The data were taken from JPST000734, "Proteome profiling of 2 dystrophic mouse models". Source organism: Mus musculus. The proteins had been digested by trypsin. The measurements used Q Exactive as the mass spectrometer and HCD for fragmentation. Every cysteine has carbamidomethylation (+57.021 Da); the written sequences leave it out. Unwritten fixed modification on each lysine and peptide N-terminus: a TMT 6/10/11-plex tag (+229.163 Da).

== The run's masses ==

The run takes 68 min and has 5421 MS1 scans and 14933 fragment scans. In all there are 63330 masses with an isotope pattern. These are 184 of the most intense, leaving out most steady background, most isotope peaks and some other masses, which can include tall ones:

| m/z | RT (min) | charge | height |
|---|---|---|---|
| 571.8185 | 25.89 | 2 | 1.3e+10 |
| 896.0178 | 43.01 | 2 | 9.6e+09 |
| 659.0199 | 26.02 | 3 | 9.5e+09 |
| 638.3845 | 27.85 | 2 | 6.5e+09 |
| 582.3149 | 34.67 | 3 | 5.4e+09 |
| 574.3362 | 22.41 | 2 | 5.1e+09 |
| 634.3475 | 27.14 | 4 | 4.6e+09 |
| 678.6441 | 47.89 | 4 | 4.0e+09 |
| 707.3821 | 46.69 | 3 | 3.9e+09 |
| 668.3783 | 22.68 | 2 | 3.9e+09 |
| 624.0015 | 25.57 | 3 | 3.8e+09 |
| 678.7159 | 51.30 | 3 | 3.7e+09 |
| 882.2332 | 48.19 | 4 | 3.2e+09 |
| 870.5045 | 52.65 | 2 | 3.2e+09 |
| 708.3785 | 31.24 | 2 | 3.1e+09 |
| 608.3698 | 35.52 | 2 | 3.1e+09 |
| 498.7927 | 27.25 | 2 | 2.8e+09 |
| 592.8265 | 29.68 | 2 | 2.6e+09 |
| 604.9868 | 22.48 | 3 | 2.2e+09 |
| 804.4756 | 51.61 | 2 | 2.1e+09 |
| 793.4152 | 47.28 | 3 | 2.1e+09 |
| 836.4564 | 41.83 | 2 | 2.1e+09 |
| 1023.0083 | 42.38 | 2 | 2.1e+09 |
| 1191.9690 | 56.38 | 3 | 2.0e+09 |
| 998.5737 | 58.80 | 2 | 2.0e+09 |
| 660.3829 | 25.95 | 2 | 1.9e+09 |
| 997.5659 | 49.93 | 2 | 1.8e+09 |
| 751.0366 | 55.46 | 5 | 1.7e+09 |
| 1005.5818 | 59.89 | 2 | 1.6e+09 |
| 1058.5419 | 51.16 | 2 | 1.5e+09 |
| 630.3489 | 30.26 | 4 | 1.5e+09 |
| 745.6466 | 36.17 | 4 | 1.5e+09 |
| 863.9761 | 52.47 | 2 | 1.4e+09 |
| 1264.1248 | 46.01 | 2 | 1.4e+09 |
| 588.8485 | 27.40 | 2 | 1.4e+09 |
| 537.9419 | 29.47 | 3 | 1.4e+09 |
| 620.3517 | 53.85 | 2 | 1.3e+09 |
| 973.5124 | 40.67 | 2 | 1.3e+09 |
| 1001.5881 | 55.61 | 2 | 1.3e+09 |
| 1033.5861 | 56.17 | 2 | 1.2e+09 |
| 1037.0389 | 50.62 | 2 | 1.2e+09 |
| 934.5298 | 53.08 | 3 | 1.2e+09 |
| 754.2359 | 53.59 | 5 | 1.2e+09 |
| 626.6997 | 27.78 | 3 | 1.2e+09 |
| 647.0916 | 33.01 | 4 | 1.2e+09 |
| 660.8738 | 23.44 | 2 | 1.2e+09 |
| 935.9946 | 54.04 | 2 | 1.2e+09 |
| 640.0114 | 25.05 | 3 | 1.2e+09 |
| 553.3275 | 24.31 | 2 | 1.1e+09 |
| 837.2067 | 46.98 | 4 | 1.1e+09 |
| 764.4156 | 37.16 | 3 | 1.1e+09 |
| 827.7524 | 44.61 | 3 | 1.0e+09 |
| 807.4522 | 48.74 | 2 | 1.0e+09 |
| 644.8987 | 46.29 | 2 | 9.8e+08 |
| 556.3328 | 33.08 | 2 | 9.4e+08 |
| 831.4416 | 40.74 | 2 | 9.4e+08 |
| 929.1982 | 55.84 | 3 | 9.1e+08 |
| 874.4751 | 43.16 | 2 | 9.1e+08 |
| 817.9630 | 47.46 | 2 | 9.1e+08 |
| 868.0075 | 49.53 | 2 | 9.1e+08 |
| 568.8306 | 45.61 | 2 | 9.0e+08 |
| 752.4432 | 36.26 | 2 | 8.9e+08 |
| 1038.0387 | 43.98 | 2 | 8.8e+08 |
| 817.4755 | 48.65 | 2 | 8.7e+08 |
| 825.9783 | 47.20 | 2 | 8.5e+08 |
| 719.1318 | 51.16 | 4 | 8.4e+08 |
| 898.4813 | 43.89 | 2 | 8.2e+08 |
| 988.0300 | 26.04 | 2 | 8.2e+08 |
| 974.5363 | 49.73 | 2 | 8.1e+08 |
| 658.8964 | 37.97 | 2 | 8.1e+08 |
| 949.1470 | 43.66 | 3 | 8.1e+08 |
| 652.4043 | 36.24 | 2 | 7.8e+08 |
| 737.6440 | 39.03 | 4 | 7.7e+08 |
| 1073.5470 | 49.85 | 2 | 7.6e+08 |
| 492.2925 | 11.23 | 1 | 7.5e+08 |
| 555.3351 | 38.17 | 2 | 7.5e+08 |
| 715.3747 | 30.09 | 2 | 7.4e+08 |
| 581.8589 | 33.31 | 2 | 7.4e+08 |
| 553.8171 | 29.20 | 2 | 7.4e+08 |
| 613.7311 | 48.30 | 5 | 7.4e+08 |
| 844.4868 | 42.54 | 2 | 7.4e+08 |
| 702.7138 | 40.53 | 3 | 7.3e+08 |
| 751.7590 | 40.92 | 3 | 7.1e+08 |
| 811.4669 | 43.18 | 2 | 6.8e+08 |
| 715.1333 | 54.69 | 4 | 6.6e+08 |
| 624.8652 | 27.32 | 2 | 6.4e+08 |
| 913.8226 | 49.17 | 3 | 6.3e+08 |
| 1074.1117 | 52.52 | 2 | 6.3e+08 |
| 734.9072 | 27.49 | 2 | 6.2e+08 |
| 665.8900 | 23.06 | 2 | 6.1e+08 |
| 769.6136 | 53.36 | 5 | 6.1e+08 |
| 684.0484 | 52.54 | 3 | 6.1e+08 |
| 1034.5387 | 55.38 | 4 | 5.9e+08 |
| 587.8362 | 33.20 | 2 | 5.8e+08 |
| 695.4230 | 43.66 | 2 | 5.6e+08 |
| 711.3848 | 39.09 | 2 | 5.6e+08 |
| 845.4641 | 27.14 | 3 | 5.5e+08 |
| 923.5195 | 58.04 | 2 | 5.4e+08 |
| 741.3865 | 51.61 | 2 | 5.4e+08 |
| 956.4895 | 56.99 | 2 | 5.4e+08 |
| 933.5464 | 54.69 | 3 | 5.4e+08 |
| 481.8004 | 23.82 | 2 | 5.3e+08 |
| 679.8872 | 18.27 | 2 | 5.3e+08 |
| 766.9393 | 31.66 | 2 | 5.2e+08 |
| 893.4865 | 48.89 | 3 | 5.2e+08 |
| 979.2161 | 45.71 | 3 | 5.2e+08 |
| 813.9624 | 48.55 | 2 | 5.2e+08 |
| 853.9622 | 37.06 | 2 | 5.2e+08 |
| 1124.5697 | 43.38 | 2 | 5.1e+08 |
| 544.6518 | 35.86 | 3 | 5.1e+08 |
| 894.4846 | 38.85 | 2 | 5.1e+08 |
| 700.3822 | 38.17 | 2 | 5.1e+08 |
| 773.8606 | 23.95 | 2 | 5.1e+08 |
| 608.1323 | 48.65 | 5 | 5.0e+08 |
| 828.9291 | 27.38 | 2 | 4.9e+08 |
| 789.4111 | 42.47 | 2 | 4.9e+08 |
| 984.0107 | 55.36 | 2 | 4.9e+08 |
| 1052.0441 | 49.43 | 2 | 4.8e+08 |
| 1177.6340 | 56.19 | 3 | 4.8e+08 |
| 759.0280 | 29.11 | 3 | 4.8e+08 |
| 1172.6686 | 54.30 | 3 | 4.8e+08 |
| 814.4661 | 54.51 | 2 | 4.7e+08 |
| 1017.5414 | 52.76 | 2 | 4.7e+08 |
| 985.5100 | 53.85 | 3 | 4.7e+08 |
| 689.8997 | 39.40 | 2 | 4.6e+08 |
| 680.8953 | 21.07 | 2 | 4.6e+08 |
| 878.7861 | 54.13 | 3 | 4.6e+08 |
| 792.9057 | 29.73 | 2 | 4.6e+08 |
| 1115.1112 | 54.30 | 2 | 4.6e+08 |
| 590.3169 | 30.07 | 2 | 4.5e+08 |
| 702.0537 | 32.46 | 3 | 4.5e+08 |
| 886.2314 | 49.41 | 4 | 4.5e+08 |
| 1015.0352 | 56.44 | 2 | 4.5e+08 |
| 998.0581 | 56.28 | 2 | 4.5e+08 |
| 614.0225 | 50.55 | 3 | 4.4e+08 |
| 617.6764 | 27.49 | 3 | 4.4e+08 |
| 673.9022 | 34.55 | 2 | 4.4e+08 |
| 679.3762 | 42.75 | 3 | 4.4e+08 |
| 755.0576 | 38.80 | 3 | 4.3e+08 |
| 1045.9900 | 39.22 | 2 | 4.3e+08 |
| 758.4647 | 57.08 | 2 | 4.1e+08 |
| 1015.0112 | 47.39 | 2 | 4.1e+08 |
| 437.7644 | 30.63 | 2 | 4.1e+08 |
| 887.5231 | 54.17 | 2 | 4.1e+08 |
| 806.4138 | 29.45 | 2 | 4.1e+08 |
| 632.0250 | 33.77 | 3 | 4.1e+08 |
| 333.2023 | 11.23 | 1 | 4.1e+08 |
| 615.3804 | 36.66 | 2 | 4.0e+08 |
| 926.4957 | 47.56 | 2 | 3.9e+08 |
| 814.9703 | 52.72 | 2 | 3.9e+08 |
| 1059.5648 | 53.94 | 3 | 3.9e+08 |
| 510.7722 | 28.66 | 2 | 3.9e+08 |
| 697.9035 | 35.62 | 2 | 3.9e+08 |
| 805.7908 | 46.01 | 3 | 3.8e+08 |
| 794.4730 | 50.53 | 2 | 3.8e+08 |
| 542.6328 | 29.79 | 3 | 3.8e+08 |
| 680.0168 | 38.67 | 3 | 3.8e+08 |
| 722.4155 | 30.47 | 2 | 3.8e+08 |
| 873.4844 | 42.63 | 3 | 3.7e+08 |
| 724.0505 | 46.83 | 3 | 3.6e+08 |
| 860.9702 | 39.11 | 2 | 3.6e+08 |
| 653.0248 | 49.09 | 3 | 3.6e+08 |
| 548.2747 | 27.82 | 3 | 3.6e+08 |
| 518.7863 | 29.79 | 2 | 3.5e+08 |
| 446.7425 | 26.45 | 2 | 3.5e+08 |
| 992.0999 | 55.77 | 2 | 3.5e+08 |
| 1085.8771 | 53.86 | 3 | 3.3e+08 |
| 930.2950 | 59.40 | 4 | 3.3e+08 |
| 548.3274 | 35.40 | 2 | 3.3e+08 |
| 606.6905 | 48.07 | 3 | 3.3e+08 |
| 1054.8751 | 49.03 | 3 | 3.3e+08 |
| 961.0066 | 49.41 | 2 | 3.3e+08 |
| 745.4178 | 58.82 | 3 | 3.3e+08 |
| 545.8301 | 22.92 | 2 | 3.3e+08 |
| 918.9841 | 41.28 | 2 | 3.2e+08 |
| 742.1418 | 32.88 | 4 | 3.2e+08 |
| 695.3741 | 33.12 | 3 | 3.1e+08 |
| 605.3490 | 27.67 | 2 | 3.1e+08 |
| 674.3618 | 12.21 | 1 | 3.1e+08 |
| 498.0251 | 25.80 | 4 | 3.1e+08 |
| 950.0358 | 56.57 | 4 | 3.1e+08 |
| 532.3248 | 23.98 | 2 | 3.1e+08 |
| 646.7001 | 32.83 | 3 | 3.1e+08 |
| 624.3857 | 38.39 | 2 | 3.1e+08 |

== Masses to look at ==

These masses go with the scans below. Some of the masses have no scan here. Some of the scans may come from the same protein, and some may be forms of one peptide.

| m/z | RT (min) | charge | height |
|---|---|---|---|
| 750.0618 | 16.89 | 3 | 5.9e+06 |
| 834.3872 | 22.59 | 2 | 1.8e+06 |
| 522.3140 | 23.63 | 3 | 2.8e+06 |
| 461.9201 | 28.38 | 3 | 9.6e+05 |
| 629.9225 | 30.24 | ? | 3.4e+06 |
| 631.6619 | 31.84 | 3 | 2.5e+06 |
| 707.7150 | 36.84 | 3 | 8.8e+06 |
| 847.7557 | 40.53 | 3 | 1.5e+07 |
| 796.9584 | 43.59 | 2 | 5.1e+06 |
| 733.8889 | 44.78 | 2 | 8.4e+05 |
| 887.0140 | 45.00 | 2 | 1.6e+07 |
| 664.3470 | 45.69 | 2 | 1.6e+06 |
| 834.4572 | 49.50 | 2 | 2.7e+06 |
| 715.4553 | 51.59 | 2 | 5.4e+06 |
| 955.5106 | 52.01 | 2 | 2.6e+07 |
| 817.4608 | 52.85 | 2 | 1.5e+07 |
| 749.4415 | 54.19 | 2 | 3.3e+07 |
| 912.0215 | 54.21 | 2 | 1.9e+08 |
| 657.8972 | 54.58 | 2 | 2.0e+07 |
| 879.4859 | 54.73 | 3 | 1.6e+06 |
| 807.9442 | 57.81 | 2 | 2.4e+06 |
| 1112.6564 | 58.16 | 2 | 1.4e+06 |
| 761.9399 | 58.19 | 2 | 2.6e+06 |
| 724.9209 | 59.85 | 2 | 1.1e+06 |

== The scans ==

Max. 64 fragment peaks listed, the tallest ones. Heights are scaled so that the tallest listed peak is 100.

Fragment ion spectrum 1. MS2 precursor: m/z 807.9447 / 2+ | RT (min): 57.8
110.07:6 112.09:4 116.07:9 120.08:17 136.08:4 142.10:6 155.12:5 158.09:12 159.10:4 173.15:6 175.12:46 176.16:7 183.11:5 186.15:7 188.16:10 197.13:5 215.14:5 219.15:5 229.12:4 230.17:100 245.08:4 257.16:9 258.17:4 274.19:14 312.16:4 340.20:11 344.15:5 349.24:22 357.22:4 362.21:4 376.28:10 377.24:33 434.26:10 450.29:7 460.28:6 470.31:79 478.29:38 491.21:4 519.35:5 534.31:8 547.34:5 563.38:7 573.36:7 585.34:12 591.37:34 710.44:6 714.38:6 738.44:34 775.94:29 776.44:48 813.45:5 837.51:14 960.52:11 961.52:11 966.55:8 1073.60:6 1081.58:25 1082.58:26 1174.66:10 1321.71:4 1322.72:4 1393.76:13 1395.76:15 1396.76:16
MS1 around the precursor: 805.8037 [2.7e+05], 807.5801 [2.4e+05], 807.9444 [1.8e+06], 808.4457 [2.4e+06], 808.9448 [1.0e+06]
Rank 1: FTIFVEDIM(ox)VR
Certainty: very strong
Could also be: -
Source protein: Chloride channel protein 1 (Clcn1, Q64347)
Labelled peaks: 112.09 (Imm-R-NH3), 120.08 (Imm-F), 158.09 (y1-NH3), 175.12 (y1), 230.17 (intact tag), 257.16 (y2-NH3), 274.19 (y2), 344.15 (internal VED), 349.24 (a1), 357.22 (y3-CH4SO), 362.21 (internal TIF), 377.24 (b1), 450.29 (a2), 460.28 (b2-H2O), 470.31 (y4-CH4SO), 478.29 (b2), 491.21 (internal FVED), 534.31 (y4), 563.38 (a3), 573.36 (b3-H2O), 585.34 (y5-CH4SO), 591.37 (b3), 710.44 (a4), 714.38 (y6-CH4SO), 738.44 (b4), 775.94 (p-CH4SO 2+), 776.44 (p-CH4SO 2+ isotope), 813.45 (y7-CH4SO), 837.51 (b5), 960.52 (y8-CH4SO), 961.52 (y8-CH4SO isotope), 966.55 (b6), 1073.60 (y9-CH4SO), 1081.58 (b7), 1082.58 (b7 isotope)

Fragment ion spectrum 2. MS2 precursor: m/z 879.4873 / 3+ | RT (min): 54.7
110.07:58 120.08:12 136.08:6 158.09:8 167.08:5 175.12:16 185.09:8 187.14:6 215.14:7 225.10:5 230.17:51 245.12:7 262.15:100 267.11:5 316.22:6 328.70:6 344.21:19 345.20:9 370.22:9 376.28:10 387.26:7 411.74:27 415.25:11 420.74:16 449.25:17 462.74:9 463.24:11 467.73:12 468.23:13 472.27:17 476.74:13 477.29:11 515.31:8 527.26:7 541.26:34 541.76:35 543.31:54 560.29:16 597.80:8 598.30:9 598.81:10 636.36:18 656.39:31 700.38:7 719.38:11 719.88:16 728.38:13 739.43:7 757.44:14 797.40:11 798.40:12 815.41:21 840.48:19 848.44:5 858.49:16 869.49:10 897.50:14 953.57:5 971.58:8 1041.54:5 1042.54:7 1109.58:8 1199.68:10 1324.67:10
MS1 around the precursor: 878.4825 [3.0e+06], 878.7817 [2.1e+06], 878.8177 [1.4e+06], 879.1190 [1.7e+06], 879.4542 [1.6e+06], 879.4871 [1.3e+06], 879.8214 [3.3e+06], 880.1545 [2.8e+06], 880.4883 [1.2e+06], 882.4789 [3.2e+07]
Rank 1: NAGALTTLLDLGASPDYKDSR
Certainty: very strong
Could also be: -
Source protein: SH3 and multiple ankyrin repeat domains protein 3 (Shank3, Q4ACU6)
Labelled peaks: 136.08 (Imm-Y), 158.09 (y1-NH3), 167.08 (internal SP-H2O), 175.12 (y1), 185.09 (internal SP), 187.14 (internal LT-CO), 215.14 (internal LT), 230.17 (intact tag), 245.12 (y2-NH3), 262.15 (y2), 316.22 (a1), 344.21 (b1), 387.26 (a2), 415.25 (b2), 449.25 (y5 2+), 472.27 (b3), 515.31 (a4), 543.31 (b4), 598.81 (y8 2+), 636.36 (internal DYK), 656.39 (b5), 719.38 (y11 2+), 719.88 (y11 2+ isotope), 739.43 (b6-H2O), 757.44 (b6), 840.48 (b7-H2O), 848.44 (internal PDYKD), 858.49 (b7), 897.50 (y5), 953.57 (b8-H2O), 971.58 (b8), 1109.58 (y7), 1199.68 (b10), 1324.67 (y10)

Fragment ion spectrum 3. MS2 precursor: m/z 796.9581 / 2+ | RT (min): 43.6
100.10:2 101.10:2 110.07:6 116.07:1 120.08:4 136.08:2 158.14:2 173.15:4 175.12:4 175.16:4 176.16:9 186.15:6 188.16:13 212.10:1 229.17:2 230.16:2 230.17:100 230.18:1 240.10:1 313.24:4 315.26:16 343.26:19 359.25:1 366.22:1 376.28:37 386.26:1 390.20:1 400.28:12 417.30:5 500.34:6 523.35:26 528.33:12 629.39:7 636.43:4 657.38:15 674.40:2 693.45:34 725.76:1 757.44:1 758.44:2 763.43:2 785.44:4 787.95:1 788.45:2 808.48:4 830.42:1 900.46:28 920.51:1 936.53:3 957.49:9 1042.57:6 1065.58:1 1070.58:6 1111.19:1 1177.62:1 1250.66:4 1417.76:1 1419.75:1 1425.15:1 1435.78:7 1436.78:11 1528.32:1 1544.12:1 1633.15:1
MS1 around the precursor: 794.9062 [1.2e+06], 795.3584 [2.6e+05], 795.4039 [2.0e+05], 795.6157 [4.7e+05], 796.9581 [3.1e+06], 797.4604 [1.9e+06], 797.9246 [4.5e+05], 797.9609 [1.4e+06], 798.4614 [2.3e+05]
Rank 1: LGQEQDGIFK
Certainty: very strong
Could also be: -
Source protein: Neuroblastoma amplified sequence (Nbas, E9Q411)
Labelled peaks: 120.08 (Imm-F), 230.17 (intact tag), 315.26 (a1), 343.26 (b1), 359.25 (y1-NH3), 376.28 (y1), 400.28 (b2), 500.34 (a3), 523.35 (y2), 528.33 (b3), 629.39 (a4), 636.43 (y3), 657.38 (b4), 693.45 (y4), 757.44 (a5), 785.44 (b5), 787.95 (p-H2O 2+), 788.45 (p-NH3 2+), 808.48 (y5), 900.46 (b6), 936.53 (y6), 957.49 (b7), 1042.57 (a8), 1065.58 (y7), 1070.58 (b8), 1250.66 (y9)

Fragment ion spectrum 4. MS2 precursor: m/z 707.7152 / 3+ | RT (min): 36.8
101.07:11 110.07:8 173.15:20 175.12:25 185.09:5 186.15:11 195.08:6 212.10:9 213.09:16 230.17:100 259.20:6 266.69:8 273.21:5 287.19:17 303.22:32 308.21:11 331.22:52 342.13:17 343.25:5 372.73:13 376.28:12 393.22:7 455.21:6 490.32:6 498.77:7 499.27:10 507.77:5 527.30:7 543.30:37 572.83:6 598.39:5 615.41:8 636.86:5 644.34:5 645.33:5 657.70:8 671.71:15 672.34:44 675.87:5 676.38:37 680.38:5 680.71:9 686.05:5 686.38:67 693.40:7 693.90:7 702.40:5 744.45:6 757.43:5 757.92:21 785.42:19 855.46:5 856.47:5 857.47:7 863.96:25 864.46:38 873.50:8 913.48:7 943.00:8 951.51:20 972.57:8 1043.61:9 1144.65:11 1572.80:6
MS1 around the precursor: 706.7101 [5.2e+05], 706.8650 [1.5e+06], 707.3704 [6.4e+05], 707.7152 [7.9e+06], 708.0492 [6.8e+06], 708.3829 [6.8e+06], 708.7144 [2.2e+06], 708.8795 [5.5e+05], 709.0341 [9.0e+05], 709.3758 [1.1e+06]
Rank 1: TPDELQTAVEEM(ox)KR
Certainty: very strong
Could also be: -
Source protein: Dystrophin (Dmd, P11531)
Labelled peaks: 101.07 (Imm-Q), 175.12 (y1), 230.17 (intact tag), 266.69 (y2 2+), 303.22 (a1), 331.22 (b1), 342.13 (internal PDE), 455.21 (internal PDEL), 543.30 (b3), 615.41 (y3-CH4SO), 644.34 (a4), 672.34 (b4), 686.38 (p-CH4SO 3+), 744.45 (y4-CH4SO), 757.43 (a5), 785.42 (b5), 873.50 (y5-CH4SO), 913.48 (b6), 972.57 (y6-CH4SO), 1043.61 (y7-CH4SO), 1144.65 (y8-CH4SO)

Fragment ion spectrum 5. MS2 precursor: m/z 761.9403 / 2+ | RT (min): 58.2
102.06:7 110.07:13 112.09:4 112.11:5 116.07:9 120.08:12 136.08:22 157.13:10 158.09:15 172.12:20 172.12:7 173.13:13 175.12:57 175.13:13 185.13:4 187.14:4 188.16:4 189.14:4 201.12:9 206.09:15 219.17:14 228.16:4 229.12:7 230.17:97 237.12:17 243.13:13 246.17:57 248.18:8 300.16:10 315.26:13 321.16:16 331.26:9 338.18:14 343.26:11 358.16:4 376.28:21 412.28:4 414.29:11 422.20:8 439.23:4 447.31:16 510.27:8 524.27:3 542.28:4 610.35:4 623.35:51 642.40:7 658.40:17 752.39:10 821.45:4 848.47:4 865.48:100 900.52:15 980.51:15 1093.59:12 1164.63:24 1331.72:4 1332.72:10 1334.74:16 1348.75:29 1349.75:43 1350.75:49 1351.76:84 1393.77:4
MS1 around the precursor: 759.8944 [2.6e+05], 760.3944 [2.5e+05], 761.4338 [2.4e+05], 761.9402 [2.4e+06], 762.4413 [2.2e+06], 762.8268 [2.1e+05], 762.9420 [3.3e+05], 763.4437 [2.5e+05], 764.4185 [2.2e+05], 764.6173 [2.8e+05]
Rank 1: LSLDIEIATYR
Certainty: very strong
Could also be: -
Labelled peaks: 102.06 (Imm-E), 112.09 (Imm-R-NH3), 136.08 (Imm-Y), 158.09 (y1-NH3), 175.12 (y1), 230.17 (intact tag), 315.26 (a1), 321.16 (y2-NH3), 338.18 (y2), 343.26 (b1), 358.16 (internal DIE), 412.28 (b2-H2O), 422.20 (y3-NH3), 439.23 (y3), 510.27 (y4), 623.35 (y5), 658.40 (b4), 752.39 (y6), 865.48 (y7), 900.52 (b6), 980.51 (y8), 1093.59 (y9), 1348.75 (b10), 1349.75 (b10 isotope), 1350.75 (b10 2nd isotope)

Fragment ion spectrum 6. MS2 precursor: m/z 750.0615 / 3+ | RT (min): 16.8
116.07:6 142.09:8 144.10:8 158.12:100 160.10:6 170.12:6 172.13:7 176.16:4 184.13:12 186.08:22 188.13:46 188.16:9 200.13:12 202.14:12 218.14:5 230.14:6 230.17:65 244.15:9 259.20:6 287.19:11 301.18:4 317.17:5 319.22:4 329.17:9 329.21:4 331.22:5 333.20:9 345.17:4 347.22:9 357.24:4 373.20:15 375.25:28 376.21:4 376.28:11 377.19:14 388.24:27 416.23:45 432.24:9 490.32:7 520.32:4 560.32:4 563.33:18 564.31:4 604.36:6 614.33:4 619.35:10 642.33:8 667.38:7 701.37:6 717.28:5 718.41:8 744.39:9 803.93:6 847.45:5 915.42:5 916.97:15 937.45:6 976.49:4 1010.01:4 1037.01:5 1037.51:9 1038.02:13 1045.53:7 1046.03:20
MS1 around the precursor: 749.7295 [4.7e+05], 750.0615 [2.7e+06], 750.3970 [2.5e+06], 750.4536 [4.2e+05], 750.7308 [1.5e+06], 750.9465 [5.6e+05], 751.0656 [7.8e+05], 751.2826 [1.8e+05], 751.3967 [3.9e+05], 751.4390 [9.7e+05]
Rank 1: GEPESGEKEENNNK
Certainty: very strong
Could also be: -
Source protein: Heterochromatin protein 1-binding protein 3 (Hp1bp3, Q3TEA8)
Labelled peaks: 230.17 (intact tag), 259.20 (a1), 287.19 (b1), 376.28 (y1), 388.24 (a2), 416.23 (b2), 490.32 (y2), 604.36 (y3), 614.33 (a4), 642.33 (b4), 667.38 (y7 2+), 701.37 (b9 2+), 718.41 (y4), 744.39 (p-NH3 3+), 803.93 (y10 2+), 847.45 (y5), 915.42 (b7), 916.97 (y12 2+), 976.49 (y6)

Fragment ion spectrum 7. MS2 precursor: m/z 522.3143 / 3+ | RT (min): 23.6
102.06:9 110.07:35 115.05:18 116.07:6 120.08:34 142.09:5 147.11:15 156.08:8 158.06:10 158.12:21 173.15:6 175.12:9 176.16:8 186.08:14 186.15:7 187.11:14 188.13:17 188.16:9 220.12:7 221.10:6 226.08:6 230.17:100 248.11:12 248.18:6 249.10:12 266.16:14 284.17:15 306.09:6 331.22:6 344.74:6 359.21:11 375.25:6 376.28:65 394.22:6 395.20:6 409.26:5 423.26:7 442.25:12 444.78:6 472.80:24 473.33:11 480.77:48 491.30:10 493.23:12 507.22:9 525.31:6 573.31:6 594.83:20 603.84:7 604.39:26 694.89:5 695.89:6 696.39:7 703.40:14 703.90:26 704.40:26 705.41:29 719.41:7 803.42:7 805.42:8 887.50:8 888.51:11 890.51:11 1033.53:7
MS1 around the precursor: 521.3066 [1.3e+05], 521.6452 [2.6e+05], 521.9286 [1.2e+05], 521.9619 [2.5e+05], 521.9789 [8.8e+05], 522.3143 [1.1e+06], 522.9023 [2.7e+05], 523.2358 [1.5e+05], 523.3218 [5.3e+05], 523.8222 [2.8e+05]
Rank 1: EKEDLDK isolated at M+1
Certainty: very strong
Could also be: -
Source protein: Complex I intermediate-associated protein 30, mitochondrial (Ndufaf1, Q9CWX2)
Labelled peaks: 102.06 (Imm-E), 230.17 (intact tag), 331.22 (a1), 359.21 (b1), 376.28 (y1), 423.26 (b3 2+), 480.77 (b4 2+), 491.30 (y2), 594.83 (b6 2+), 604.39 (y3), 719.41 (y4)

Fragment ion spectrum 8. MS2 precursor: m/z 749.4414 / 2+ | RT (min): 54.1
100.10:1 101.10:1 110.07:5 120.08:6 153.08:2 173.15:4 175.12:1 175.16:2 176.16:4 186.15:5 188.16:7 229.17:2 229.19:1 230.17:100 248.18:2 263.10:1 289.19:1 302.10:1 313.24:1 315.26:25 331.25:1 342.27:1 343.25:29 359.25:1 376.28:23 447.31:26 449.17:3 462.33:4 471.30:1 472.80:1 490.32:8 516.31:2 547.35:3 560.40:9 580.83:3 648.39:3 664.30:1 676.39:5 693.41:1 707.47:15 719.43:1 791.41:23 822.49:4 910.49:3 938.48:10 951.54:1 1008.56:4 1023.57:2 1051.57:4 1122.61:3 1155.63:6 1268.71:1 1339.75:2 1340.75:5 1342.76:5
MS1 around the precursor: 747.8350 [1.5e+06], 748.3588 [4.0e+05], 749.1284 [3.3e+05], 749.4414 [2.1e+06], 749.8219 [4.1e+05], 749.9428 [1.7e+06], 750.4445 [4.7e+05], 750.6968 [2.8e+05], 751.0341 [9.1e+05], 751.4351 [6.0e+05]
Rank 1: IFGEDFIAK
Certainty: very strong
Could also be: -
Source protein: Heat shock 70 kDa protein 12B (Hspa12b, Q9CZJ2)
Labelled peaks: 120.08 (Imm-F), 230.17 (intact tag), 263.10 (internal DF), 302.10 (internal GED), 315.26 (a1), 343.25 (b1), 359.25 (y1-NH3), 376.28 (y1), 447.31 (y2), 449.17 (internal FGED), 462.33 (a2), 490.32 (b2), 547.35 (b3), 560.40 (y3), 648.39 (a4), 676.39 (b4), 707.47 (y4), 791.41 (b5), 822.49 (y5), 910.49 (a6), 938.48 (b6), 951.54 (y6), 1008.56 (y7), 1023.57 (a7), 1051.57 (b7), 1122.61 (b8), 1155.63 (y8)

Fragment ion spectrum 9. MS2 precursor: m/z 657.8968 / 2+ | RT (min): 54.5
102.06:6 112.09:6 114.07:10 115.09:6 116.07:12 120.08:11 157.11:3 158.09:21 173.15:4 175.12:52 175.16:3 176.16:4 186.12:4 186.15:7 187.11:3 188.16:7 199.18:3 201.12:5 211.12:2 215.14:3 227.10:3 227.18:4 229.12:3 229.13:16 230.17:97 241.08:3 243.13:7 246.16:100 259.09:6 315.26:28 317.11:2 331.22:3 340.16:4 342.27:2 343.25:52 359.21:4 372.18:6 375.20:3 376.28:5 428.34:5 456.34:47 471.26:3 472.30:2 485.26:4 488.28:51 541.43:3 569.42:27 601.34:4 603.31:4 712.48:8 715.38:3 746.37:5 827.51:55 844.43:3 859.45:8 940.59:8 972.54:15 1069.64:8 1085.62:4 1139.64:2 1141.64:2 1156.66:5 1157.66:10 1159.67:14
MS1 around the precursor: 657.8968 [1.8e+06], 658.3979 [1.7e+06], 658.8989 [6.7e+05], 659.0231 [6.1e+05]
Rank 1: LLIE(me)DLEAR
Certainty: strong
Could also be: -
Source protein: NADH dehydrogenase [ubiquinone] 1 alpha subcomplex subunit 13 (Ndufa13, Q9ERS2)
Labelled peaks: 102.06 (Imm-E), 112.09 (Imm-R-NH3), 157.11 (y1-H2O), 158.09 (y1-NH3), 175.12 (y1), 199.18 (internal LI-CO), 201.12 (internal DL-CO), 215.14 (internal LE-CO), 227.18 (internal LI), 229.12 (internal DL), 229.13 (y2-NH3), 230.17 (intact tag), 241.08 (internal E(me)D-H2O), 243.13 (internal LE), 246.16 (y2), 259.09 (internal E(me)D), 315.26 (a1), 343.25 (b1), 372.18 (internal IE(me)D), 375.20 (y3), 428.34 (a2), 456.34 (b2), 471.26 (y4-NH3), 485.26 (internal LIE(me)D), 488.28 (y4), 541.43 (a3), 569.42 (b3), 603.31 (y5), 712.48 (b4), 746.37 (y6), 827.51 (b5), 859.45 (y7), 940.59 (b6), 972.54 (y8), 1069.64 (b7)

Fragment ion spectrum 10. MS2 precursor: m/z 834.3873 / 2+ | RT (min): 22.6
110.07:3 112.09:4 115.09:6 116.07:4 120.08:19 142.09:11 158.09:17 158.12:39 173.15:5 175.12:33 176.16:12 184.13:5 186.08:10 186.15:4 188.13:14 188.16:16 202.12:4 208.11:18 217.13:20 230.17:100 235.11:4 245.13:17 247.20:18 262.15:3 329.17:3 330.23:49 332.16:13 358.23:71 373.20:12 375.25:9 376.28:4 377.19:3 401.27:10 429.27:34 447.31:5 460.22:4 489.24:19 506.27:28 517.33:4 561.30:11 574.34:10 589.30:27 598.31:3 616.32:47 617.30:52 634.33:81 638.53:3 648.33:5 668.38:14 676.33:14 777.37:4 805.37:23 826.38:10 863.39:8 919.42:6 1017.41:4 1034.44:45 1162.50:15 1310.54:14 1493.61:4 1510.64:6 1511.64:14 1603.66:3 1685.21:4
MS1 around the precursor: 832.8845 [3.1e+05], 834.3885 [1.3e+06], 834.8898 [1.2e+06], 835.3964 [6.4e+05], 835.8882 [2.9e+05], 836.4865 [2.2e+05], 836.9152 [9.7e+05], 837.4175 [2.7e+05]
Rank 1: QACSENDQPFSR
Certainty: very strong
Could also be: -
Source protein: La ribonucleoprotein 4B (Larp4b, A0ABJ3HP94)
Labelled peaks: 112.09 (Imm-R-NH3), 120.08 (Imm-F), 158.09 (y1-NH3), 175.12 (y1), 230.17 (intact tag), 235.11 (internal FS), 245.13 (y2-NH3), 262.15 (y2), 330.23 (a1), 332.16 (internal PFS), 358.23 (b1), 401.27 (a2), 429.27 (b2), 460.22 (internal QPFS), 489.24 (y4-NH3), 506.27 (y4), 561.30 (a3), 589.30 (b3), 616.32 (y5-H2O), 617.30 (y5-NH3), 634.33 (y5), 648.33 (a4), 676.33 (b4), 805.37 (b5), 863.39 (y7), 919.42 (b6), 1017.41 (b7-NH3), 1034.44 (b7), 1162.50 (b8), 1310.54 (y11)

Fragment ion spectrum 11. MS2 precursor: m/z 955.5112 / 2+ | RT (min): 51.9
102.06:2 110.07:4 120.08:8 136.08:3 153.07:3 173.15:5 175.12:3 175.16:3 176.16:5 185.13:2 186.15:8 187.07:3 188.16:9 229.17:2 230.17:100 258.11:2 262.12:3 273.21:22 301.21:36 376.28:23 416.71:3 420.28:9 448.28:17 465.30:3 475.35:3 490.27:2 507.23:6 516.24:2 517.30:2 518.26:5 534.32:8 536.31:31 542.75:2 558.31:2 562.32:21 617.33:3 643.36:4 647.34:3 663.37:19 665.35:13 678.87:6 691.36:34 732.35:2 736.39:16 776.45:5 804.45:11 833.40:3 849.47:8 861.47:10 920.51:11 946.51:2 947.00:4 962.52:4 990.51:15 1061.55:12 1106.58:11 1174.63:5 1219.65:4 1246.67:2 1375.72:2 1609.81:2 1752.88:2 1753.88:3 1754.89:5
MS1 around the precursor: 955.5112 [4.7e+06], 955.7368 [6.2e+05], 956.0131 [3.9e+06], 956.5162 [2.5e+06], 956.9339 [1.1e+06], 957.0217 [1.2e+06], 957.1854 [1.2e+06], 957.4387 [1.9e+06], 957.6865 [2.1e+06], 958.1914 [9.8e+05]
Rank 1: AFNELGEALAECK
Certainty: very strong
Could also be: -
Source protein: Myosin-binding protein C, fast-type (Mybpc2, Q5XKE0)
Labelled peaks: 102.06 (Imm-E), 120.08 (Imm-F), 185.13 (internal AL), 187.07 (internal GE), 230.17 (intact tag), 258.11 (internal GEA), 262.12 (internal FN), 273.21 (a1), 301.21 (b1), 376.28 (y1), 420.28 (a2), 448.28 (b2), 534.32 (a3), 536.31 (y2), 562.32 (b3), 647.34 (y3-H2O), 663.37 (a4), 665.35 (y3), 691.36 (b4), 736.39 (y4), 776.45 (a5), 804.45 (b5), 849.47 (y5), 861.47 (b6), 920.51 (y6), 946.51 (p-H2O 2+), 947.00 (p-NH3 2+), 962.52 (a7), 990.51 (b7), 1061.55 (b8), 1106.58 (y8), 1174.63 (b9), 1219.65 (y9), 1609.81 (y12)

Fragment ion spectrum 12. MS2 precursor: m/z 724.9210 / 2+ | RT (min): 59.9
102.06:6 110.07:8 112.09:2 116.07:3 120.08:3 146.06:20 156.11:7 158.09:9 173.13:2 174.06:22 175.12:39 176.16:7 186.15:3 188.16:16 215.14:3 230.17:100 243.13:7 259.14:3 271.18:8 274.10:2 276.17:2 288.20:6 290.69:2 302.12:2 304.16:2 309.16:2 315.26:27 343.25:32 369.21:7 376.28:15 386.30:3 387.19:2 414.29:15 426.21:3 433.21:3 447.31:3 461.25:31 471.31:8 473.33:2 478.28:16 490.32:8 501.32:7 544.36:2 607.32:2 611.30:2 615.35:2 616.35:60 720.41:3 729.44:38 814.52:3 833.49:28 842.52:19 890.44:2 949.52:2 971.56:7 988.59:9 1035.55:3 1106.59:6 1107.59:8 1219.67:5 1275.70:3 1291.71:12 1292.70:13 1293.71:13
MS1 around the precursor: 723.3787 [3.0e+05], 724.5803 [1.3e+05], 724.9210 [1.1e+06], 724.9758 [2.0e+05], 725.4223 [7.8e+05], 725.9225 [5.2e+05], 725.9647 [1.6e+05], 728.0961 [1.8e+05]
Rank 1: LASDLLEW(kyn)IR
Certainty: strong
Could also be: -
Source protein: Alpha-actinin-1 (Actn1, Q7TPR4) (or a close relative)
Labelled peaks: 102.06 (Imm-E), 112.09 (Imm-R-NH3), 158.09 (y1-NH3), 175.12 (y1), 215.14 (internal LE-CO), 230.17 (intact tag), 243.13 (internal LE), 271.18 (y2-NH3), 274.10 (internal ASD), 276.17 (internal W(kyn)I-CO), 288.20 (y2), 304.16 (internal W(kyn)I), 315.26 (a1), 343.25 (b1), 386.30 (a2), 387.19 (internal ASDL), 414.29 (b2), 433.21 (internal LEW(kyn)), 461.25 (y3-NH3), 473.33 (a3), 478.28 (y3), 501.32 (b3), 607.32 (y4), 616.35 (b4), 720.41 (y5), 729.44 (b5), 814.52 (a6), 833.49 (y6), 842.52 (b6), 971.56 (b7), 1035.55 (y8), 1106.59 (y9), 1107.59 (y9 isotope)

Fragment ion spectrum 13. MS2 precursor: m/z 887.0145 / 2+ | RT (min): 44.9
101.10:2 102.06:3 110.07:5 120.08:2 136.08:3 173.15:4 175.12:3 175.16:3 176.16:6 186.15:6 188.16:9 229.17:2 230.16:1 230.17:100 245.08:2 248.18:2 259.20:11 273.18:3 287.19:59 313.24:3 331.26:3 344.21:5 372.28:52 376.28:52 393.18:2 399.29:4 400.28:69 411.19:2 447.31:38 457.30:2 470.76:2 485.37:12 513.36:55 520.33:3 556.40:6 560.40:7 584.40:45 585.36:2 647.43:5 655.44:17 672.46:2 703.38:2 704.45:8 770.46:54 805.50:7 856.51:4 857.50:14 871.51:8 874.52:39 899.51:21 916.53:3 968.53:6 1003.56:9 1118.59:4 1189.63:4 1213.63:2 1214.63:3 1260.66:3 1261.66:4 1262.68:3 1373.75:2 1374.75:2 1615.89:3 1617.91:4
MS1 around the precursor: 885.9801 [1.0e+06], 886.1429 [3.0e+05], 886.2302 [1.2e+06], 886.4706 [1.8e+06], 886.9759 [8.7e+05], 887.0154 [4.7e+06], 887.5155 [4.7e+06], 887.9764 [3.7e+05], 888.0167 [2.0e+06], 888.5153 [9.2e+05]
Rank 1: GILAADES(-h2o)TGSIAK
Certainty: strong
Could also be: -
Source protein: Fructose-bisphosphate aldolase A (Aldoa, P05064)
Labelled peaks: 102.06 (Imm-E), 230.17 (intact tag), 245.08 (internal DE), 259.20 (a1), 287.19 (b1), 372.28 (a2), 376.28 (y1), 400.28 (b2), 447.31 (y2), 485.37 (a3), 513.36 (b3), 556.40 (a4), 560.40 (y3), 584.40 (b4), 647.43 (y4), 655.44 (b5), 704.45 (y5), 770.46 (b6), 805.50 (y6), 856.51 (y7-H2O), 857.50 (y7-NH3), 871.51 (a7), 874.52 (y7), 899.51 (b7), 968.53 (b8), 1003.56 (y8), 1118.59 (y9), 1189.63 (y10), 1213.63 (b11), 1214.63 (b11 isotope), 1260.66 (y11), 1261.66 (y11 isotope), 1373.75 (y12), 1374.75 (y12 isotope)

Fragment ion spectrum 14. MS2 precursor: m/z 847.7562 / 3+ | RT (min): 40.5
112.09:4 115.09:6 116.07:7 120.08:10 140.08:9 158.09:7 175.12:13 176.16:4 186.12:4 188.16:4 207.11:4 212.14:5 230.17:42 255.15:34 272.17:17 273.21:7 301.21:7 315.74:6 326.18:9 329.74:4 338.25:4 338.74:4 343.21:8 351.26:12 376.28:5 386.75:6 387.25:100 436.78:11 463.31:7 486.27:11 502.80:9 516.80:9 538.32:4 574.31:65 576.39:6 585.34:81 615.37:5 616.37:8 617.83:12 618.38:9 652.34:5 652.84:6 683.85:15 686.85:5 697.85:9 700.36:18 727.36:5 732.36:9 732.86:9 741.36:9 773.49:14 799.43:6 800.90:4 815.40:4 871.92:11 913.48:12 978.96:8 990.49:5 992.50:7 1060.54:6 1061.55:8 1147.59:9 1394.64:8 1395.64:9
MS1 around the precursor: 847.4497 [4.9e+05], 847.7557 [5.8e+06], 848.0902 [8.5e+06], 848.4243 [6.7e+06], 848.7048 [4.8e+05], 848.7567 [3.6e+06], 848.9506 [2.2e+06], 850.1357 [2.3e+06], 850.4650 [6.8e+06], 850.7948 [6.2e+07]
Rank 1: AKDVCDSCSFNVDVE(me)APR
Certainty: strong
Could also be: -
Source protein: Myosin-binding protein C, fast-type (Mybpc2, Q5XKE0)
Labelled peaks: 112.09 (Imm-R-NH3), 120.08 (Imm-F), 158.09 (y1-NH3), 175.12 (y1), 230.17 (intact tag), 255.15 (y2-NH3), 272.17 (y2), 273.21 (a1), 301.21 (b1), 326.18 (y3-NH3), 329.74 (b2 2+), 343.21 (y3), 387.25 (b3 2+), 436.78 (b4 2+), 486.27 (y4), 516.80 (b5 2+), 574.31 (b6 2+), 585.34 (y5), 617.83 (b7 2+), 697.85 (b8 2+), 700.36 (y6), 732.36 (b9-H2O 2+), 732.86 (b9-H2O 2+ isotope), 741.36 (b9 2+), 773.49 (b3), 799.43 (y7), 871.92 (b11 2+), 913.48 (y8), 978.96 (b13 2+), 1060.54 (y9), 1061.55 (y9 isotope), 1394.64 (y12), 1395.64 (y12 isotope)

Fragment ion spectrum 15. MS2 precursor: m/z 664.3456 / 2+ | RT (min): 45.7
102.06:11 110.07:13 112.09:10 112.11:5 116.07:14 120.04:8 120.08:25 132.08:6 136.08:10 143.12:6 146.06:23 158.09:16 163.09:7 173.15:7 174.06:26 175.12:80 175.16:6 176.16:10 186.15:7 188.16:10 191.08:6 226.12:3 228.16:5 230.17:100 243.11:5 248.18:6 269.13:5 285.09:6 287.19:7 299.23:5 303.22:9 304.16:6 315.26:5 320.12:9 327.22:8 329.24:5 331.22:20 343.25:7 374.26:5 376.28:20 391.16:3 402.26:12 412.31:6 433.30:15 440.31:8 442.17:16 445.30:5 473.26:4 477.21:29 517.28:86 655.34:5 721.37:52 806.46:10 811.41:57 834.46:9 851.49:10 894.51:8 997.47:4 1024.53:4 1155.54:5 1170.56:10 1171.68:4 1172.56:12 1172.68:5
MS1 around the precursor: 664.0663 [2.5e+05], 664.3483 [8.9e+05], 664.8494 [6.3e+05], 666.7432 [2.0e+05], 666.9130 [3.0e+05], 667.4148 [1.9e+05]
Rank 1: TADFGIW(kyn)ER
Certainty: strong
Could also be: -
Source protein: Phosphorylase b kinase regulatory subunit alpha, skeletal muscle isoform (Phka1, P18826)
Labelled peaks: 102.06 (Imm-E), 112.09 (Imm-R-NH3), 120.08 (Imm-F), 158.09 (y1-NH3), 175.12 (y1), 230.17 (intact tag), 303.22 (a1), 304.16 (y2), 320.12 (internal W(kyn)E), 331.22 (b1), 374.26 (a2), 391.16 (internal ADFG), 402.26 (b2), 477.21 (y3-NH3), 517.28 (b3), 655.34 (p-H2O 2+), 721.37 (b5), 806.46 (a6), 811.41 (y6), 834.46 (b6), 997.47 (y8), 1024.53 (b7)

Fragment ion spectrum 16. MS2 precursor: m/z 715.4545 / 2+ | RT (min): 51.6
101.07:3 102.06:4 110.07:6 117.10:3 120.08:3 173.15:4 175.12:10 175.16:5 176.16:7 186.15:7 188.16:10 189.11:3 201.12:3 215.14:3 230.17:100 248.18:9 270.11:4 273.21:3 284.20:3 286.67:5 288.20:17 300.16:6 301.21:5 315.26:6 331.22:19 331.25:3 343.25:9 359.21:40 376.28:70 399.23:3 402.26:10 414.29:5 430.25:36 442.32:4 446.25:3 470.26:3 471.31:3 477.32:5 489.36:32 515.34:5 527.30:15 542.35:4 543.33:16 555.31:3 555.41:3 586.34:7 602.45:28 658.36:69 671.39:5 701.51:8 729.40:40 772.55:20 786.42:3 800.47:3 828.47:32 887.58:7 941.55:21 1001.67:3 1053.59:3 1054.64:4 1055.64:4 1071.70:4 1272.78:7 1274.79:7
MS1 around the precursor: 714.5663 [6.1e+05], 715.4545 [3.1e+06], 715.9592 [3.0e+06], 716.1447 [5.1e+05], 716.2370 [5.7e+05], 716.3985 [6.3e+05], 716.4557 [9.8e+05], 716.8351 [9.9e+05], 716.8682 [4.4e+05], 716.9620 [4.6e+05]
Rank 1: EALDAVLIK
Certainty: very strong
Could also be: -
Source protein: Phosphorylase b kinase regulatory subunit alpha, skeletal muscle isoform (Phka1, P18826)
Labelled peaks: 102.06 (Imm-E), 230.17 (intact tag), 284.20 (internal AVL), 300.16 (internal ALD), 331.22 (a1), 359.21 (b1), 376.28 (y1), 399.23 (internal LDAV), 402.26 (a2), 430.25 (b2), 489.36 (y2), 515.34 (a3), 543.33 (b3), 602.45 (y3), 658.36 (b4), 701.51 (y4), 729.40 (b5), 772.55 (y5), 800.47 (a6), 828.47 (b6), 887.58 (y6), 941.55 (b7), 1054.64 (b8), 1055.64 (b8 isotope), 1071.70 (y8)

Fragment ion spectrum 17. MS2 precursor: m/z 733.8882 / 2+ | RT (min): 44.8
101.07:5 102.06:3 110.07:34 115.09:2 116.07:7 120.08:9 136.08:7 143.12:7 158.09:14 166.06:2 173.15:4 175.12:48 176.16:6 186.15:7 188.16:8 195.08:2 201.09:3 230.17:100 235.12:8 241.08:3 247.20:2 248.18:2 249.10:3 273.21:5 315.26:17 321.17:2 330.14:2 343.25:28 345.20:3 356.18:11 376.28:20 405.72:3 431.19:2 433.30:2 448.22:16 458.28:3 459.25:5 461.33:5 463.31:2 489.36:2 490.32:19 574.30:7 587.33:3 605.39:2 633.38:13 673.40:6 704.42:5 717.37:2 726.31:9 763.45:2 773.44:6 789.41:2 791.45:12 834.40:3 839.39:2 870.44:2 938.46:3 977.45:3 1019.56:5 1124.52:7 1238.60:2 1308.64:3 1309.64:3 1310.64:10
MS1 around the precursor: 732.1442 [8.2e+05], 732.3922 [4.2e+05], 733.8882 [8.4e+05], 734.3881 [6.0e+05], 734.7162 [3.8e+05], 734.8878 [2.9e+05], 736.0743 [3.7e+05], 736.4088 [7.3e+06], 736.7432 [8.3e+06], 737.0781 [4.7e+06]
Rank 1: LFE(me)ASVETGDR
Certainty: strong
Could also be: -
Source protein: Cytosol aminopeptidase (Lap3, Q9CPY7)
Labelled peaks: 102.06 (Imm-E), 120.08 (Imm-F), 158.09 (y1-NH3), 175.12 (y1), 230.17 (intact tag), 315.26 (a1), 330.14 (y3-NH3), 343.25 (b1), 431.19 (y4-NH3), 448.22 (y4), 490.32 (b2), 605.39 (a3), 633.38 (b3), 704.42 (b4), 763.45 (a5), 773.44 (b5-H2O), 791.45 (b5), 834.40 (y8), 977.45 (y9), 1019.56 (b7), 1124.52 (y10)

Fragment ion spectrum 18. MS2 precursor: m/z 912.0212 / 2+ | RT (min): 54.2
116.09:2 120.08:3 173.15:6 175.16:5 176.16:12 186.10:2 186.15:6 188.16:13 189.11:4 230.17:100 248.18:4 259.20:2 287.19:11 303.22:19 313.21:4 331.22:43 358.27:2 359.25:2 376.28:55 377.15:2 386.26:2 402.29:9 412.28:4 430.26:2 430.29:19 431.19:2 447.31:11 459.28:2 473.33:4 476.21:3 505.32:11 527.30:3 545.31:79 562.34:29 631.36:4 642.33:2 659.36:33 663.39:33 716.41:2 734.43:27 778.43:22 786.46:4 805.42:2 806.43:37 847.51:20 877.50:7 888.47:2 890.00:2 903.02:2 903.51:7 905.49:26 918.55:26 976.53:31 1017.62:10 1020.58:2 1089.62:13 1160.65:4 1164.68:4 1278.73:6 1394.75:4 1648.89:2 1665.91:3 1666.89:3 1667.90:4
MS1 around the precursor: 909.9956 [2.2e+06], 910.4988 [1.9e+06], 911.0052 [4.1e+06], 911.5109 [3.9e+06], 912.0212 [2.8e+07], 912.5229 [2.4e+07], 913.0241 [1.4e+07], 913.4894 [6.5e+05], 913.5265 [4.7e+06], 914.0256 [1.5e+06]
Rank 1: TVDNFVALATGEK
Certainty: very strong
Could also be: -
Source protein: Peptidyl-prolyl cis-trans isomerase B (Ppib, P24369)
Labelled peaks: 120.08 (Imm-F), 230.17 (intact tag), 303.22 (a1), 331.22 (b1), 358.27 (y1-H2O), 359.25 (y1-NH3), 376.28 (y1), 377.15 (internal DNF), 402.29 (a2), 412.28 (b2-H2O), 430.29 (b2), 476.21 (internal VDNF), 505.32 (y2), 527.30 (b3-H2O), 545.31 (b3), 562.34 (y3), 631.36 (a4), 642.33 (b4-NH3), 659.36 (b4), 663.39 (y4), 716.41 (y5-H2O), 734.43 (y5), 778.43 (a5), 806.43 (b5), 847.51 (y6), 877.50 (a6), 888.47 (b6-NH3), 903.02 (p-H2O 2+), 903.51 (p-NH3 2+), 905.49 (b6), 918.55 (y7), 976.53 (b7), 1017.62 (y8), 1089.62 (b8), 1160.65 (b9), 1164.68 (y9), 1278.73 (y10)

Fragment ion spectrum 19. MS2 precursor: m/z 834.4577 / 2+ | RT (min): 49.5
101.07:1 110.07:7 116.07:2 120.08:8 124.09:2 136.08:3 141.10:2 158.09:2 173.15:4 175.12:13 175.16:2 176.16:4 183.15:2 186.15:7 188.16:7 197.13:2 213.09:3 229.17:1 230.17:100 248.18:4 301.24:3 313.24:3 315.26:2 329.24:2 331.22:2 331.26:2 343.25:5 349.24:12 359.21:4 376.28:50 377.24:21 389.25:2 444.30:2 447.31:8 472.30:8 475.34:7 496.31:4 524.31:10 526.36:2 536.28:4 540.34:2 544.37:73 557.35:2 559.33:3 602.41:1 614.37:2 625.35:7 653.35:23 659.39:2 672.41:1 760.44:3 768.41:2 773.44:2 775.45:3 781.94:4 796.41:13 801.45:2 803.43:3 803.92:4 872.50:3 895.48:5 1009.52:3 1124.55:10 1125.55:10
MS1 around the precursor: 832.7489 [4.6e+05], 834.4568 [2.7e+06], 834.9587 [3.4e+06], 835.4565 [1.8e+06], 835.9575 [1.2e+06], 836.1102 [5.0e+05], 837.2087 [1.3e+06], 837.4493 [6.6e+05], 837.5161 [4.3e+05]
Rank 1: FFEE(me)VNDPAK
Certainty: strong
Could also be: -
Source protein: Very long-chain specific acyl-CoA dehydrogenase, mitochondrial (Acadvl, P50544)
Labelled peaks: 120.08 (Imm-F), 213.09 (internal DP), 230.17 (intact tag), 349.24 (a1), 376.28 (y1), 377.24 (b1), 447.31 (y2), 496.31 (a2), 524.31 (b2), 526.36 (y3-H2O), 544.37 (y3), 625.35 (a3), 653.35 (b3), 659.39 (y4), 768.41 (a4), 773.44 (y5), 796.41 (b4), 872.50 (y6), 895.48 (b5), 1009.52 (b6), 1124.55 (b7), 1125.55 (b7 isotope)

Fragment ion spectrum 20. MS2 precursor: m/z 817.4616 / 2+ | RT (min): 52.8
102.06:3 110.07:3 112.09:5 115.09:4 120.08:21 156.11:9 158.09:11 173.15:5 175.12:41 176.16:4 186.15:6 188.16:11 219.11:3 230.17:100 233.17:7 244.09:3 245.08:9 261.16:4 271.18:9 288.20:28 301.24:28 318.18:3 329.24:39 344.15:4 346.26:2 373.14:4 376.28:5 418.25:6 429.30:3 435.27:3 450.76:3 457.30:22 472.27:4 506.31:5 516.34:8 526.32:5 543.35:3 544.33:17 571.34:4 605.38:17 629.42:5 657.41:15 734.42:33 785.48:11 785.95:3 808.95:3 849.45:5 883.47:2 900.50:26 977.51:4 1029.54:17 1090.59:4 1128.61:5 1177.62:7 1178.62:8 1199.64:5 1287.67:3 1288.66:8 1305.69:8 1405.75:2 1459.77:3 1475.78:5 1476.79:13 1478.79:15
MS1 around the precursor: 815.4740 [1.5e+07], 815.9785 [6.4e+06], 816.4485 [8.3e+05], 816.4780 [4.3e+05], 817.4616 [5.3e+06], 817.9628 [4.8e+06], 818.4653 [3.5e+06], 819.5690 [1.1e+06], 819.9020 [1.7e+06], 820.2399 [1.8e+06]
Rank 1: VQSLQDEVAFLR
Certainty: very strong
Could also be: -
Source protein: Neurofilament medium polypeptide (Nefm, P08553)
Labelled peaks: 102.06 (Imm-E), 112.09 (Imm-R-NH3), 120.08 (Imm-F), 158.09 (y1-NH3), 175.12 (y1), 219.11 (internal AF), 230.17 (intact tag), 233.17 (internal FL-CO), 244.09 (internal QD), 245.08 (internal DE), 261.16 (internal FL), 271.18 (y2-NH3), 288.20 (y2), 301.24 (a1), 318.18 (internal VAF), 329.24 (b1), 344.15 (internal DEV), 373.14 (internal QDE), 418.25 (y3-NH3), 429.30 (a2), 435.27 (y3), 457.30 (b2), 506.31 (y4), 516.34 (a3), 526.32 (b3-H2O), 544.33 (b3), 605.38 (y5), 629.42 (a4), 657.41 (b4), 734.42 (y6), 785.48 (b5), 808.95 (p-NH3 2+), 849.45 (y7), 883.47 (b6-NH3), 900.50 (b6), 977.51 (y8), 1029.54 (b7), 1090.59 (y9), 1128.61 (b8), 1177.62 (y10), 1178.62 (y10 isotope), 1199.64 (b9), 1287.67 (y11-H2O), 1288.66 (y11-NH3), 1305.69 (y11)

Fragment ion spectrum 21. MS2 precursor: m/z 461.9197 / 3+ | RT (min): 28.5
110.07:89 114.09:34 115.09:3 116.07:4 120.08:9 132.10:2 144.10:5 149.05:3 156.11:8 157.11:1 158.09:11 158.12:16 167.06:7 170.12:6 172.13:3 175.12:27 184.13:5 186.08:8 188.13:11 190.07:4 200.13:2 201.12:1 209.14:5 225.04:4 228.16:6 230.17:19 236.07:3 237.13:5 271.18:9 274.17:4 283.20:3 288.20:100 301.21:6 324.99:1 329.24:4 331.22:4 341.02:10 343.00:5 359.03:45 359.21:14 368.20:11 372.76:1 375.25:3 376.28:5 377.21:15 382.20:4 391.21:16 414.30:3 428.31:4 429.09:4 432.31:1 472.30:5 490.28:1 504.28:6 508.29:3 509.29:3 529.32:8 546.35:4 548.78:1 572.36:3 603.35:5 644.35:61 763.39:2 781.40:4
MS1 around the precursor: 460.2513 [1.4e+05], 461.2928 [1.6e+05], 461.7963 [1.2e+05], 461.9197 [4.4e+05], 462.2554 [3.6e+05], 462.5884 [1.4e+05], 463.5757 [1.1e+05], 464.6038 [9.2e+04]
Rank 1: ELGDHVTN(deam)LR
Certainty: very strong
Could also be: -
Source protein: Ferritin heavy chain (Fth1, P09528)
Labelled peaks: 110.07 (Imm-H), 157.11 (y1-H2O), 158.09 (y1-NH3), 175.12 (y1), 201.12 (internal VT), 209.14 (internal HV-CO), 230.17 (intact tag), 237.13 (internal HV), 271.18 (y2-NH3), 288.20 (y2), 331.22 (a1), 359.21 (b1), 382.20 (b5-H2O 2+), 391.21 (b5 2+), 472.30 (b2), 504.28 (y4), 529.32 (b3), 548.78 (b8 2+), 603.35 (y5), 644.35 (b4), 763.39 (b5-H2O), 781.40 (b5)

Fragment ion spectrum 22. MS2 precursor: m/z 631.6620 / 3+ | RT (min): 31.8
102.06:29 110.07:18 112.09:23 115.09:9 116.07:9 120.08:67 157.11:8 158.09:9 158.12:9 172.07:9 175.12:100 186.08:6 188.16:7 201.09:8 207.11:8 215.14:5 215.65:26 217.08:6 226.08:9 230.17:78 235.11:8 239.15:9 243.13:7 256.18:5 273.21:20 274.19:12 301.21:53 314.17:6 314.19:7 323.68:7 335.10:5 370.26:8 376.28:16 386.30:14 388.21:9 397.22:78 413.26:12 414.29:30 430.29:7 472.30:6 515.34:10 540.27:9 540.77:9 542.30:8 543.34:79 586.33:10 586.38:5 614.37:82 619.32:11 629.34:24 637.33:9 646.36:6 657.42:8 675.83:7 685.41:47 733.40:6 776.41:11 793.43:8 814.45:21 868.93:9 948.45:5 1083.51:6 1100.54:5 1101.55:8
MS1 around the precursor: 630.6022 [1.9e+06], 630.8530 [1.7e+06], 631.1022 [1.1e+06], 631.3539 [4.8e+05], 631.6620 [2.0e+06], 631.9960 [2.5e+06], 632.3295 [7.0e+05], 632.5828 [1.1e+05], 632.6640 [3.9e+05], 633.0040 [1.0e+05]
Rank 1: AIEAAENGDFSEVRR
Certainty: very strong
Could also be: -
Source protein: Protein adenylyltransferase SelO, mitochondrial (Selenoo, Q9DBC0)
Labelled peaks: 102.06 (Imm-E), 112.09 (Imm-R-NH3), 120.08 (Imm-F), 157.11 (y1-H2O), 158.09 (y1-NH3), 172.07 (internal NG), 175.12 (y1), 201.09 (internal EA), 207.11 (internal FS-CO), 215.14 (internal IE-CO), 215.65 (y3 2+), 217.08 (internal SE), 230.17 (intact tag), 235.11 (internal FS), 243.13 (internal IE), 256.18 (internal VR), 273.21 (a1), 301.21 (b1), 314.17 (internal IEA), 314.19 (y2-NH3), 323.68 (y5 2+), 386.30 (a2), 388.21 (y6-H2O 2+), 397.22 (y6 2+), 413.26 (y3-NH3), 414.29 (b2), 430.29 (y3), 515.34 (a3), 540.27 (y9 2+), 540.77 (y9 2+ isotope), 542.30 (y4-NH3), 543.34 (b3), 586.38 (a4), 614.37 (b4), 629.34 (y5-NH3), 646.36 (y5), 657.42 (a5), 675.83 (y12 2+), 685.41 (b5), 776.41 (y6-NH3), 793.43 (y6), 814.45 (b6), 948.45 (y8-NH3), 1083.51 (b9-NH3), 1100.54 (b9)

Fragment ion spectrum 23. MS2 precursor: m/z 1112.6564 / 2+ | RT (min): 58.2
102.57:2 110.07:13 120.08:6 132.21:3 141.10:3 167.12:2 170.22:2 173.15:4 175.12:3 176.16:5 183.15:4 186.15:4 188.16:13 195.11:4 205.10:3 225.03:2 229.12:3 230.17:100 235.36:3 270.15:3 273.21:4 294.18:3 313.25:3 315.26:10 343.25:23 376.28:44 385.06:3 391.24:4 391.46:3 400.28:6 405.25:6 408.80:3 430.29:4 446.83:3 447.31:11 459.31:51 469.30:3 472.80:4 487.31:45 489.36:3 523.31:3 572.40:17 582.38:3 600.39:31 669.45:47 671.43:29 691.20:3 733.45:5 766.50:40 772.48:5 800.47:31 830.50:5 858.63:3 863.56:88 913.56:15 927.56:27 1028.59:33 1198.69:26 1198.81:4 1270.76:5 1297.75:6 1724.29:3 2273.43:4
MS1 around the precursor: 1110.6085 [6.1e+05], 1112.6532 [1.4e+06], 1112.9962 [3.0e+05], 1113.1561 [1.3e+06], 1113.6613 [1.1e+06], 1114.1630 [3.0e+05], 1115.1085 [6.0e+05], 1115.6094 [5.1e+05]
Rank 1: LGSIAEIDLGVPPPIM(ox)K
Certainty: very strong
Could also be: -
Source protein: Serrate RNA effector molecule homolog (Srrt, Q99MR6)
Labelled peaks: 167.12 (internal PP-CO), 195.11 (internal PP), 229.12 (internal ID), 230.17 (intact tag), 294.18 (internal VPP), 315.26 (a1), 343.25 (b1), 376.28 (y1), 391.24 (internal VPPP), 400.28 (b2), 405.25 (internal PPPI), 459.31 (a3), 469.30 (b3-H2O), 487.31 (b3), 523.31 (y2), 572.40 (a4), 582.38 (b4-H2O), 600.39 (b4), 669.45 (y4-CH4SO), 671.43 (b5), 733.45 (y4), 766.50 (y5-CH4SO), 772.48 (a6), 800.47 (b6), 830.50 (y5), 863.56 (y6-CH4SO), 913.56 (b7), 927.56 (y6), 1028.59 (b8), 1198.69 (b10), 1297.75 (b11)

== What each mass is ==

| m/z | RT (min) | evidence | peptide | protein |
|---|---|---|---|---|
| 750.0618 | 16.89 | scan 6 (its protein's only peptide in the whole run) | GEPESGEKEENNNK | Hp1bp3 (rests on one peptide) |
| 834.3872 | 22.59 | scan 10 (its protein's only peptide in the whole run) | QACSENDQPFSR | Larp4b (rests on one peptide) |
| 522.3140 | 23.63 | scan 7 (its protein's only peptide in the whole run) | EKEDLDK isolated at M+1 | Ndufaf1 (rests on one peptide) |
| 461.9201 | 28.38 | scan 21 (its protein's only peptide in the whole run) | ELGDHVTN(deam)LR | Fth1 (rests on one peptide) |
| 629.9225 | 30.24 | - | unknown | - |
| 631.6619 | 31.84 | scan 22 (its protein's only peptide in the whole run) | AIEAAENGDFSEVRR | Selenoo (rests on one peptide) |
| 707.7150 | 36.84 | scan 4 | TPDELQTAVEEM(ox)KR | Dmd |
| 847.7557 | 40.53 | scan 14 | AKDVCDSCSFNVDVE(me)APR | Mybpc2 |
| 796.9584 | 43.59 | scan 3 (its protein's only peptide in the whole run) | LGQEQDGIFK | Nbas (rests on one peptide) |
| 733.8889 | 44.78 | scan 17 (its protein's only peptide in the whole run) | LFE(me)ASVETGDR | Lap3 (rests on one peptide) |
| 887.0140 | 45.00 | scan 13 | GILAADES(-h2o)TGSIAK | Aldoa |
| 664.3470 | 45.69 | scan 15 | TADFGIW(kyn)ER | Phka1 |
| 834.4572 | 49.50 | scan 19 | FFEE(me)VNDPAK | Acadvl |
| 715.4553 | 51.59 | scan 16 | EALDAVLIK | Phka1 |
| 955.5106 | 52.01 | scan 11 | AFNELGEALAECK | Mybpc2 |
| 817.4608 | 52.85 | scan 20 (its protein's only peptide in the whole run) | VQSLQDEVAFLR | Nefm (rests on one peptide) |
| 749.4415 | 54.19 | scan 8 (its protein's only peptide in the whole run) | IFGEDFIAK | Hspa12b (rests on one peptide) |
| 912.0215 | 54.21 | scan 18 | TVDNFVALATGEK | Ppib |
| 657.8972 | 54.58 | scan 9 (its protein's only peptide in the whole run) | LLIE(me)DLEAR | Ndufa13 (rests on one peptide) |
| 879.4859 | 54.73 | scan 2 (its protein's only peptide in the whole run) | NAGALTTLLDLGASPDYKDSR | Shank3 (rests on one peptide) |
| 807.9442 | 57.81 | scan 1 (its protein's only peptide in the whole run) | FTIFVEDIM(ox)VR | Clcn1 (rests on one peptide) |
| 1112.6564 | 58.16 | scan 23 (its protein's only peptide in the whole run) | LGSIAEIDLGVPPPIM(ox)K | Srrt (rests on one peptide) |
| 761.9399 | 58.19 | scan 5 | LSLDIEIATYR | - |
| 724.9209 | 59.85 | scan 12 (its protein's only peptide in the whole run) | LASDLLEW(kyn)IR | Actn1 (or a close relative) (rests on one peptide) |

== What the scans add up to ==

- Scans 11 and 14: 2 peptides of Myosin-binding protein C, fast-type (Mybpc2, Q5XKE0). These scans cover residues 136-153 and 1117-1129 of its 1136 residues.
- Scans 15 and 16: 2 peptides of Phosphorylase b kinase regulatory subunit alpha, skeletal muscle isoform (Phka1, P18826). These scans cover residues 178-186 and 353-361 of its 1241 residues.